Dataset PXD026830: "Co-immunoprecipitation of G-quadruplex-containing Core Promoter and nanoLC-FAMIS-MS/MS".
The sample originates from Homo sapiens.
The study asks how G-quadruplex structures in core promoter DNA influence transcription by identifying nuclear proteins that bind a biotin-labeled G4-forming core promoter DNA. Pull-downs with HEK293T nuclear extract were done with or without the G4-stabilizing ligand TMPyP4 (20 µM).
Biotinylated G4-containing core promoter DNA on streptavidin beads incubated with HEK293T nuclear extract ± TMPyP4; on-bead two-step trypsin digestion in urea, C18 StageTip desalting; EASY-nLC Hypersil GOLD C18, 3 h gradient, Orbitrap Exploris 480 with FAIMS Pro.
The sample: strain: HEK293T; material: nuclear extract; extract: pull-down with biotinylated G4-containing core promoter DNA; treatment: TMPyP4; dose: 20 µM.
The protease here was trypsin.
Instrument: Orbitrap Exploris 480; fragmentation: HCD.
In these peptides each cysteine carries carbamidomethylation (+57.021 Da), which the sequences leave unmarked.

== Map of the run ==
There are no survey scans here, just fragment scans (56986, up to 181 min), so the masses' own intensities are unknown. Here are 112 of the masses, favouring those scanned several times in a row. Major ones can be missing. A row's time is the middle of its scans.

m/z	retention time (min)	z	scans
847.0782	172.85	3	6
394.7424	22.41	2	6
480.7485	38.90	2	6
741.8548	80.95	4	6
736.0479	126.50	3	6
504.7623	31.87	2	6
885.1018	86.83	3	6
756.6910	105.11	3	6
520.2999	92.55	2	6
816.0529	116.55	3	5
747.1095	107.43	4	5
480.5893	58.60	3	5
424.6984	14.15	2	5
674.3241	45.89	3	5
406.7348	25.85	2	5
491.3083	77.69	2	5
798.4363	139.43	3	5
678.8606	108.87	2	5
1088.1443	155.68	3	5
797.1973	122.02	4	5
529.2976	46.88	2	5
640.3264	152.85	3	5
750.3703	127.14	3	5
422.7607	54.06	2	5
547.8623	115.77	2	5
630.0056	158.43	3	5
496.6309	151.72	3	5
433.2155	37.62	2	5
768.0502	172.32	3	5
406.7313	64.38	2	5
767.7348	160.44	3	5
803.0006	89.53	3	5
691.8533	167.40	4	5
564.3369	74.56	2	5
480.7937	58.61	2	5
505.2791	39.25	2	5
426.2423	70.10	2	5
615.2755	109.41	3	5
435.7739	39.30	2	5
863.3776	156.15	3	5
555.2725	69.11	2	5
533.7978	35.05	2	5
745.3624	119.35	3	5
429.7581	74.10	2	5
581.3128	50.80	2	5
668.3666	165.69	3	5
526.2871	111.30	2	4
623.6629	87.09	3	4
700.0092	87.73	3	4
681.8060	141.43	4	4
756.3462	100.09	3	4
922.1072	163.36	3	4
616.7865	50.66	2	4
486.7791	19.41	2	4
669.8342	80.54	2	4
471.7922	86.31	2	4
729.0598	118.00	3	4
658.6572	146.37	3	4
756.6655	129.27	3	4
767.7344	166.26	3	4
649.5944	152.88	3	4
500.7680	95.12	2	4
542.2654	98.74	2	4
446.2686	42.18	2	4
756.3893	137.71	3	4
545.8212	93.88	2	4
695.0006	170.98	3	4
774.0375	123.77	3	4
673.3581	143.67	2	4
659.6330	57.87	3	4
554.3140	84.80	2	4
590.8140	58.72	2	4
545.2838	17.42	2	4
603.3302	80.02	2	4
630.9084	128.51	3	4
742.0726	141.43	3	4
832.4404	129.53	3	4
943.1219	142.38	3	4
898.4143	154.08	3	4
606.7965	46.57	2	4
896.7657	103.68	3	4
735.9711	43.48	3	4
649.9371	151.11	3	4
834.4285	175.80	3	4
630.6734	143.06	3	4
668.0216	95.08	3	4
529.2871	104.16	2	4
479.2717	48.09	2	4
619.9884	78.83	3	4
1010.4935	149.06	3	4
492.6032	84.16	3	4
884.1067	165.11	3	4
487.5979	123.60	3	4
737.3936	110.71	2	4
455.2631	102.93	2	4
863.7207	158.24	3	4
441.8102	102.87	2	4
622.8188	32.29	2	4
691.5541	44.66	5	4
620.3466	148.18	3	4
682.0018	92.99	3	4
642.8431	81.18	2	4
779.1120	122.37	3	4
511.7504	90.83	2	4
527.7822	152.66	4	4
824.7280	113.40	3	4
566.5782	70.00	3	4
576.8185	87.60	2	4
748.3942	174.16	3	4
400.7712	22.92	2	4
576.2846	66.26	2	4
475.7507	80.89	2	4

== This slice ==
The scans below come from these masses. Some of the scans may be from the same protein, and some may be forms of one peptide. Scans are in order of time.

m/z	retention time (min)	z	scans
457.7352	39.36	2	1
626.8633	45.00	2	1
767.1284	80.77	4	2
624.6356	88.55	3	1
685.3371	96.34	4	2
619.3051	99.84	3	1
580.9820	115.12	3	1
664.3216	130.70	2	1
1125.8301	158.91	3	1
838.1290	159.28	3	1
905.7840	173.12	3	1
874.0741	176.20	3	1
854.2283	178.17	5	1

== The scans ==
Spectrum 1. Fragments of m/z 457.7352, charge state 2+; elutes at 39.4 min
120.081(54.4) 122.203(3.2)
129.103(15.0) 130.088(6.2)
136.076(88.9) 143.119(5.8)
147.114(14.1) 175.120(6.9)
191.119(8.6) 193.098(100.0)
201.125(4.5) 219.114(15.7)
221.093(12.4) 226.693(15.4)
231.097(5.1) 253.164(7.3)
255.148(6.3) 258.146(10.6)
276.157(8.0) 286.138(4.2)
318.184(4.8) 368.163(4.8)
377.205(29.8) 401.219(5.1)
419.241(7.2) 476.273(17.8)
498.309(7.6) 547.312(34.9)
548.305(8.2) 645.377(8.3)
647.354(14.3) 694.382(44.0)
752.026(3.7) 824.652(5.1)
Best hit: GYFAVTEK [confident, 99%]
From: Protein flightless-1 homolog (FLII, Q13045)
What each peak is:
* 120.081 = Imm-F
* 129.103 = y1-H2O
* 130.088 = y1-NH3
* 136.076 = Imm-Y
* 147.114 = y1
* 191.119 = int. FA-CO
* 193.098 = a2
* 201.125 = int. VT
* 219.114 = int. FA
* 221.093 = b2
* 231.097 = int. TE
* 258.146 = y2-H2O
* 276.157 = y2
* 318.184 = int. FAV
* 368.163 = b3
* 377.205 = y3
* 476.273 = y4
* 547.312 = y5
* 694.382 = y6

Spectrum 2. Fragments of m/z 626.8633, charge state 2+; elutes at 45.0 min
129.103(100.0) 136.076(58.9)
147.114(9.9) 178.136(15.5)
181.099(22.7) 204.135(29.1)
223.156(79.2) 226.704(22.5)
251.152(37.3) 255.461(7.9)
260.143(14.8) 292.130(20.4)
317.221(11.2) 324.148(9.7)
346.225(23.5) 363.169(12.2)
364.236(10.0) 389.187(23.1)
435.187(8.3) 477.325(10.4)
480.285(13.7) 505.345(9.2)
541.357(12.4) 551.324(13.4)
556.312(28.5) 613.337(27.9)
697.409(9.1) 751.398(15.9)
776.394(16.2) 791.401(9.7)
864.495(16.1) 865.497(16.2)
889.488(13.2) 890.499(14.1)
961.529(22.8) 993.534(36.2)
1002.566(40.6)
Best hit: HILLYGPPGTGK [leaning, 65%]; alternatively HLLLYGPPGTGK [doubtful, 25%]
Mass alone cannot separate the I and L versions.
From: ATPase family AAA domain-containing protein 3B (ATAD3B, Q5T9A4) (or a close relative)
What each peak is (top candidate):
* 129.103 = y1-H2O
* 136.076 = Imm-Y
* 147.114 = y1
* 204.135 = y2
* 223.156 = a2
* 251.152 = b2
* 346.225 = b3-H2O
* 364.236 = b3
* 477.325 = b4
* 556.312 = y6
* 613.337 = y7
* 697.409 = b6
* 776.394 = y8
* 889.488 = y9
* 890.499 = y9 isotope
* 1002.566 = y10

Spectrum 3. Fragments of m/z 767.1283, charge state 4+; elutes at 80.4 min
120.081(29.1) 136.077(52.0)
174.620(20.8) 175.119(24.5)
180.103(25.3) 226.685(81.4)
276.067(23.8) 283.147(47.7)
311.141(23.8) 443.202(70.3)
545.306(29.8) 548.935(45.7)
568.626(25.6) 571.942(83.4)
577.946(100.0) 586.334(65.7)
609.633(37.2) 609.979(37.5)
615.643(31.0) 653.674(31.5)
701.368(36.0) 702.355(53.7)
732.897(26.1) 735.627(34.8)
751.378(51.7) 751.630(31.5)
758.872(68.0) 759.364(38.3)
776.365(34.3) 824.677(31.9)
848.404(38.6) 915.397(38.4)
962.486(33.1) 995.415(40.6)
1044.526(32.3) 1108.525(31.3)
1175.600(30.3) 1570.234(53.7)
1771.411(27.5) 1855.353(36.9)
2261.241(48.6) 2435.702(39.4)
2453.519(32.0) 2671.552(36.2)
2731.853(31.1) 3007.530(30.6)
Best hit: NGRDPGEARPDITHQSLLM(ox)LM(ox)DSPLNR [fairly confident, 90%]
From: Ribosomal RNA small subunit methyltransferase NEP1 (EMG1, Q92979)
What each peak is:
* 175.119 = y1
* 311.141 = b3-NH3
* 443.202 = b4
* 548.935 = b15+++
* 577.946 = b16+++
* 586.334 = y5
* 615.643 = b17+++
* 701.368 = y6
* 702.355 = b19+++
* 758.872 = b14++
* 848.404 = y7
* 1044.526 = b19-NH3++
* 1108.525 = y9

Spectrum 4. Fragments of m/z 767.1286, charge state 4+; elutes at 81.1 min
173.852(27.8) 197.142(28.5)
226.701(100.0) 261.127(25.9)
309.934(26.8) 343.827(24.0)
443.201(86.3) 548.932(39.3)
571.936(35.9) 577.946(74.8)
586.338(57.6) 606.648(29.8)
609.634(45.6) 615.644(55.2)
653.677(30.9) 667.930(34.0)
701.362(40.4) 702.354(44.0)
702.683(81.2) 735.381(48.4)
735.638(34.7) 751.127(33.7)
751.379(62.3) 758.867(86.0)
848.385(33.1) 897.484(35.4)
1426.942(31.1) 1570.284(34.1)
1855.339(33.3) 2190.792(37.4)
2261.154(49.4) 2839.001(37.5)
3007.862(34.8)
Same precursor as scan 3. The peaks in common include scan 3's b14++, b15+++, b16+++, b17+++, b19+++, y5, y6 and y7.
Best hit: NGRDPGEARPDITHQSLLM(ox)LM(ox)DSPLNR [fairly confident, 90%]
From: Ribosomal RNA small subunit methyltransferase NEP1 (EMG1, Q92979)
What each peak is:
* 443.201 = b4
* 548.932 = b15+++
* 577.946 = b16+++
* 586.338 = y5
* 615.644 = b17+++
* 701.362 = y6
* 702.354 = b19+++
* 702.683 = b19+++ isotope
* 751.127 = parent-CH4SO++++
* 751.379 = parent-CH4SO++++ isotope
* 758.867 = b14++
* 848.385 = y7
* 897.484 = y8-CH4SO

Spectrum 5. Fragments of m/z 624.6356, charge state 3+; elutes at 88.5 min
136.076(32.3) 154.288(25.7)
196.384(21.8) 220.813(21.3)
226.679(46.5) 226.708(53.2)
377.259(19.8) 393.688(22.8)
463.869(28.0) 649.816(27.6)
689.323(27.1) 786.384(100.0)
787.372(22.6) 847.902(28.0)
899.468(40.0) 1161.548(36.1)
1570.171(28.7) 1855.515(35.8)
Best hit: IDVM(ox)VHFDLPQQEER [fairly confident, 90%]
From: ATPase family AAA domain-containing protein 3B (ATAD3B, Q5T9A4)
What each peak is:
* 393.688 = y6++
* 649.816 = y10++
* 689.323 = y5
* 786.384 = y6
* 899.468 = y7
* 1161.548 = y9

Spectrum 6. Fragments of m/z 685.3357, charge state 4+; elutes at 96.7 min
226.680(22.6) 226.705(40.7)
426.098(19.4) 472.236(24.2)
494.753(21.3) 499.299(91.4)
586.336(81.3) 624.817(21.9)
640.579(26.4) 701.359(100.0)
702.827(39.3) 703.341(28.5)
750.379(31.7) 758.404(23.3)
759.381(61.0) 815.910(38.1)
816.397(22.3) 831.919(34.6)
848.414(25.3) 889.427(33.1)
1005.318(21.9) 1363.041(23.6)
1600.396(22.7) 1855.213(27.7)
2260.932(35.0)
Best hit: DPGEARPDITHQSLLM(ox)LM(ox)DSPLNR [fairly confident, 90%]
From: Ribosomal RNA small subunit methyltransferase NEP1 (EMG1, Q92979)
What each peak is:
* 472.236 = y8-H2O++
* 499.299 = y4
* 586.336 = y5
* 701.359 = y6
* 702.827 = b13++
* 750.379 = b14-H2O++
* 759.381 = b14++
* 815.910 = b15++
* 889.427 = b16++

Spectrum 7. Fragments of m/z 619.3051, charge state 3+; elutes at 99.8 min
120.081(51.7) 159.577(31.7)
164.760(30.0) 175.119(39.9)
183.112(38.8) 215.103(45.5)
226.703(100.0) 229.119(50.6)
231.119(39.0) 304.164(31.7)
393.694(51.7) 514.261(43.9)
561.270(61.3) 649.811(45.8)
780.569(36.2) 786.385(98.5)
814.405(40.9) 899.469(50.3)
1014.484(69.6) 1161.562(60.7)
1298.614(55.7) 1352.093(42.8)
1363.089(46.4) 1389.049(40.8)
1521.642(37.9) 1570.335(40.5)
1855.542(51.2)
Compared with scan 5, this peptide measures about 15.99 Da lighter. Shared peaks include scan 5's y6, y6++, y7, y9 and y10++.
Best hit: IDVMVHFDLPQQEER [confident, 99%]
From: ATPase family AAA domain-containing protein 3B (ATAD3B, Q5T9A4)
What each peak is:
* 120.081 = Imm-F
* 175.119 = y1
* 215.103 = int. DV
* 229.119 = b2
* 231.119 = int. VM
* 304.164 = y2
* 393.694 = y6++
* 561.270 = y4
* 649.811 = y10++
* 786.385 = y6
* 814.405 = y13++
* 899.469 = y7
* 1014.484 = y8
* 1161.562 = y9
* 1298.614 = y10

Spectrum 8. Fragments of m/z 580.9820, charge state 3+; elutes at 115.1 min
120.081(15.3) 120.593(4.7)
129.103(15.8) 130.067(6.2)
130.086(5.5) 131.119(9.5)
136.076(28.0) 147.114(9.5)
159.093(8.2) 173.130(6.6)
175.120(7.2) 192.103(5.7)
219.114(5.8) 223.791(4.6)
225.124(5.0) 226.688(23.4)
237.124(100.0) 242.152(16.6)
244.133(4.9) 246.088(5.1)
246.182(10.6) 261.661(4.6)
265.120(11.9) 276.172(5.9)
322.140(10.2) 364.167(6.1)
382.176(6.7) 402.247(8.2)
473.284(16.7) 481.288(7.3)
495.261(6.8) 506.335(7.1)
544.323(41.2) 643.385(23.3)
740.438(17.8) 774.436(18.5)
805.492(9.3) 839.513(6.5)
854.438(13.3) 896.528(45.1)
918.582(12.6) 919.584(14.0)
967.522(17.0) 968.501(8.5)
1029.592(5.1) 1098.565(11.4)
Best hit: HRLGW(diox)TALMVAAINR [leaning, 80%]
From: Mitochondrial disaggregase (CLPB, Q9H078), if the peptide is right
What each peak is:
* 159.093 = Imm-W
* 175.120 = y1
* 242.152 = int. VAA
* 402.247 = y3
* 473.284 = y4
* 544.323 = y5
* 643.385 = y6
* 774.436 = y7
* 854.438 = b7
* 967.522 = b8
* 1098.565 = b9

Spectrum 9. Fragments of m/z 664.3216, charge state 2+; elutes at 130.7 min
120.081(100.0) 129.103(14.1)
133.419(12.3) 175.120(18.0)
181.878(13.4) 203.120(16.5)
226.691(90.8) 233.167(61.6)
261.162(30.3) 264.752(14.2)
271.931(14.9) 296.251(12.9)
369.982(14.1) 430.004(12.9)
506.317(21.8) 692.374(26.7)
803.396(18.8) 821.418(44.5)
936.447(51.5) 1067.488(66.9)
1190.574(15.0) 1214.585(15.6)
Best hit: LFMDEADAFLR [confident, 99%]
From: ATPase family AAA domain-containing protein 3B (ATAD3B, Q5T9A4)
What each peak is:
* 120.081 = Imm-F
* 175.120 = y1
* 233.167 = a2
* 261.162 = b2
* 506.317 = y4
* 692.374 = y6
* 803.396 = y7-H2O
* 821.418 = y7
* 936.447 = y8
* 1067.488 = y9

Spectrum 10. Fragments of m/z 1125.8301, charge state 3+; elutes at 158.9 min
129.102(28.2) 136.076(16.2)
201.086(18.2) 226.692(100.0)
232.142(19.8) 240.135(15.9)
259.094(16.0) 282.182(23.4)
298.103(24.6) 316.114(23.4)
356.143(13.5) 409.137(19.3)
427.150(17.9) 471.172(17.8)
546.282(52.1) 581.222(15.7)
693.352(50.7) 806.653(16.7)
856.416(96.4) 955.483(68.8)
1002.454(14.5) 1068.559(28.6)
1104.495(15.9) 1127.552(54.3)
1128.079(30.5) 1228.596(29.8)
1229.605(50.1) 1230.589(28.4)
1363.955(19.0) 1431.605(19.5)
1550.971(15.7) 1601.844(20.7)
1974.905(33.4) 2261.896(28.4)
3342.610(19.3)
Best hit: EGEEATAEAEEKQPEEDFQCIVYFWQGR [fairly confident, 90%]
From: Protein flightless-1 homolog (FLII, Q13045)
What each peak is:
* 136.076 = Imm-Y
* 201.086 = int. EA
* 232.142 = y2
* 259.094 = int. EE
* 298.103 = b3-H2O
* 316.114 = b3
* 427.150 = b4-H2O
* 471.172 = int. PEED
* 546.282 = y4
* 693.352 = y5
* 856.416 = y6
* 955.483 = y7
* 1068.559 = y8
* 1228.596 = y9

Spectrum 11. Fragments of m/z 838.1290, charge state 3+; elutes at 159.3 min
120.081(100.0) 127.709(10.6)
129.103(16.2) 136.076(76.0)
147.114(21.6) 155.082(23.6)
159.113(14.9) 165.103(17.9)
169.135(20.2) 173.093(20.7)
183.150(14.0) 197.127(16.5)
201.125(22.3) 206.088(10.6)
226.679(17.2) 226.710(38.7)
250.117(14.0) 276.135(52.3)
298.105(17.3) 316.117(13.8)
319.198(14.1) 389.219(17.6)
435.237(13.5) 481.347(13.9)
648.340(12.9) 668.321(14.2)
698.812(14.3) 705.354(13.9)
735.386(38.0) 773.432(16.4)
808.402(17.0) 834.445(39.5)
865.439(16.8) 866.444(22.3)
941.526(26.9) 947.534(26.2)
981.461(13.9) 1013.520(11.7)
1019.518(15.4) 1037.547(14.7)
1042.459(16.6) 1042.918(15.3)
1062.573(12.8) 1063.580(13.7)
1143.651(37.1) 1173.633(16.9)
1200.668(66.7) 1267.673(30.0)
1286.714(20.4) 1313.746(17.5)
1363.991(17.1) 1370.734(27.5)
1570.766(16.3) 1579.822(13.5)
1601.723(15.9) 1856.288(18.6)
Best hit: none found

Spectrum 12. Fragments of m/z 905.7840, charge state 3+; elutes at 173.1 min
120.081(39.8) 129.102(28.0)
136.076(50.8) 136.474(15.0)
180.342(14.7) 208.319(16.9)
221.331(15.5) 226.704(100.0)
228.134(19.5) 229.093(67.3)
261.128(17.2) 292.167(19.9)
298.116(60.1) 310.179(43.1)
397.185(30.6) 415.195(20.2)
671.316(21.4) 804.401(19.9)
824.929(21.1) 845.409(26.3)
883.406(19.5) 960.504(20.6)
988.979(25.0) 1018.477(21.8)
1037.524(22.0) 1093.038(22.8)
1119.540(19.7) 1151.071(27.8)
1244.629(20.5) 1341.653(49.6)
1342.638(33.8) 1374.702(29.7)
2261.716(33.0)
Best hit: NNSVVQVLLAAGADPNLGDDFSSVYK plus a sodium ion in place of a proton (+21.982 Da), site not determined [tentative, 40%]
From: Mitochondrial disaggregase (CLPB, Q9H078), if the peptide is right
What each peak is:
* 120.081 = Imm-F
* 129.102 = y1-H2O
* 136.076 = Imm-Y
* 228.134 = int. VQ
* 229.093 = b2
* 292.167 = y2-H2O
* 298.116 = b3-H2O
* 310.179 = y2
* 397.185 = b4-H2O
* 415.195 = b4
* 671.316 = y12++
* 845.409 = y7
* 1037.524 = y20++
* 1093.038 = y21-NH3++
* 1151.071 = y22++
* 1341.653 = y12
* 1374.702 = b14

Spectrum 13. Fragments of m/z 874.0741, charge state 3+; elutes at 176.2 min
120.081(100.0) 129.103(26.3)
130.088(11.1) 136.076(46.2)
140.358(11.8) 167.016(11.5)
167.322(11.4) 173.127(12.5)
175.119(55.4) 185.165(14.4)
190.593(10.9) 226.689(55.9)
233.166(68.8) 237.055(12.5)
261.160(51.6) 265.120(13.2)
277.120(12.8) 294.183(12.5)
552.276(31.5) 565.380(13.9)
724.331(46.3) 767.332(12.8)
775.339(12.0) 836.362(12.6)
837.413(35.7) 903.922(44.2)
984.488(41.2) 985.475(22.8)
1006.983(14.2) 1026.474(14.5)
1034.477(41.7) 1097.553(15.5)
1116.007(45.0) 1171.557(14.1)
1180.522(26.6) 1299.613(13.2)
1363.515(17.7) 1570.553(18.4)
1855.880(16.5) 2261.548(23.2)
Best hit: LFEYGGFPPESNYLFLGDYVDR plus a sodium ion in place of a proton (+21.982 Da), site not determined [tentative, 40%]
From: Serine/threonine-protein phosphatase PP1-alpha catalytic subunit (PPP1CA, P62136) (or a close relative), if the peptide is right
What each peak is:
* 120.081 = Imm-F
* 136.076 = Imm-Y
* 175.119 = y1
* 233.166 = a2
* 261.160 = b2
* 277.120 = int. FE
* 552.276 = y4
* 724.331 = y6
* 837.413 = y7
* 903.922 = y15++
* 984.488 = y8
* 1034.477 = y18++
* 1097.553 = y9
* 1116.007 = y19++
* 1180.522 = y20++

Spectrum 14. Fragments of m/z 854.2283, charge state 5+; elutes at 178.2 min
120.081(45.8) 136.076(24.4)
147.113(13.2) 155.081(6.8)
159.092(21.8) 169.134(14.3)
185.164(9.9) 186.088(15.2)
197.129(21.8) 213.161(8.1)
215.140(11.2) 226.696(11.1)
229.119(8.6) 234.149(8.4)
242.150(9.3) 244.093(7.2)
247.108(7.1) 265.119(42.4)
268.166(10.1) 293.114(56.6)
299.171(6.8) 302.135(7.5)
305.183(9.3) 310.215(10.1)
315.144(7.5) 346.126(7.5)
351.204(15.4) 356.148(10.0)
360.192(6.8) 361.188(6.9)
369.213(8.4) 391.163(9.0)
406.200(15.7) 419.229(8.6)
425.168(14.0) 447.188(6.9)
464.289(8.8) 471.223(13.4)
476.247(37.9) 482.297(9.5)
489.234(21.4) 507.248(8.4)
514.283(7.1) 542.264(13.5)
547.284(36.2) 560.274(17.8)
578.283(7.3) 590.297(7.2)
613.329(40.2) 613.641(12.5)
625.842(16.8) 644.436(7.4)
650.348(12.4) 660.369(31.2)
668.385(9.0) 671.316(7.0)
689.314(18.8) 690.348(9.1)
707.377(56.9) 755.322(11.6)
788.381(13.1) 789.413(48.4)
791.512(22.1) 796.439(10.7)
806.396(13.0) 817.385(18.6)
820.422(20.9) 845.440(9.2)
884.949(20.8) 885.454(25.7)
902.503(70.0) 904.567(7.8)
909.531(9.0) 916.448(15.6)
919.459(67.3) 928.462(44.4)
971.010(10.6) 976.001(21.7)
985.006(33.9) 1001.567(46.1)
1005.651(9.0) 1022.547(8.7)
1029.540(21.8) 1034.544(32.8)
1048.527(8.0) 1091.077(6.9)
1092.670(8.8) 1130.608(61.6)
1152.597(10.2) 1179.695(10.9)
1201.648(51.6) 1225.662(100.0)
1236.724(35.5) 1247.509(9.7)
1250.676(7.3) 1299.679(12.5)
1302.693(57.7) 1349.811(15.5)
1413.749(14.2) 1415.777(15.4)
Best hit: LDYSEFFTEDVGQLPGLTIWQIENFVPVLVEEAFHGK [tentative, 60%]
From: Protein flightless-1 homolog (FLII, Q13045), if the peptide is right
What each peak is:
* 120.081 = Imm-F
* 136.076 = Imm-Y
* 147.113 = y1
* 159.092 = Imm-W
* 229.119 = b2
* 613.329 = y11++
* 671.316 = y6-NH3
* 755.322 = b6
* 817.385 = y7
* 916.448 = y8
* 1029.540 = y9
* 1225.662 = y11
* 1247.509 = b10
Another precursor seems to contribute: HHYLRPSLFVYPEESLVIGSSTLFSALLIK [z=4] - y6 644.436, b5 707.377, y10 1092.670, y11 1179.695, y12 1236.724, b10 1250.676, y13 1349.811, b11 1413.749

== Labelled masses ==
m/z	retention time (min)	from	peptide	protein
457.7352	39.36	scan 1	GYFAVTEK	FLII
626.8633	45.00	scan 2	HILLYGPPGTGK (I or L uncertain)	ATAD3B (or a close relative)
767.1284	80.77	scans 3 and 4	NGRDPGEARPDITHQSLLM(ox)LM(ox)DSPLNR	EMG1
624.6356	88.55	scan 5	IDVM(ox)VHFDLPQQEER	ATAD3B
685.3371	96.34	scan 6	DPGEARPDITHQSLLM(ox)LM(ox)DSPLNR	EMG1
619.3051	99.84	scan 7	IDVMVHFDLPQQEER	ATAD3B
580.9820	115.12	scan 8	HRLGW(diox)TALMVAAINR (uncertain)	CLPB, if the peptide is right
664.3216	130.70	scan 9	LFMDEADAFLR	ATAD3B
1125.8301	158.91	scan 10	EGEEATAEAEEKQPEEDFQCIVYFWQGR	FLII
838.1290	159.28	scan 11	unassigned	-
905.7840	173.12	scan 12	NNSVVQVLLAAGADPNLGDDFSSVYK plus a sodium ion in place of a proton (+21.982 Da), site not determined (only a guess)	CLPB, if the peptide is right
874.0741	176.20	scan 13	LFEYGGFPPESNYLFLGDYVDR with a sodium ion in place of a proton (+21.982 Da) (unlocalised) (only a guess)	PPP1CA (or a close relative), if the peptide is right
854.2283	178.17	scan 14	LDYSEFFTEDVGQLPGLTIWQIENFVPVLVEEAFHGK (uncertain)	FLII, if the peptide is right

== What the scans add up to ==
- Scans 1 and 10: 2 peptides of Protein flightless-1 homolog (FLII, Q13045). These scans cover residues 963-990 and 1174-1181 of its 1269 residues. Scan 14 may belong here too.
- Scans 2, 5, 7 and 9: 3 peptides of ATPase family AAA domain-containing protein 3B (ATAD3B, Q5T9A4). These scans cover residues 347-358, 408-418 and 467-481 of its 648 residues. 1 of the peptides could also come from a close relative.
- Scans 3, 4 and 6: 2 peptides of Ribosomal RNA small subunit methyltransferase NEP1 (EMG1, Q92979). These scans cover residues 76-102 of its 244 residues.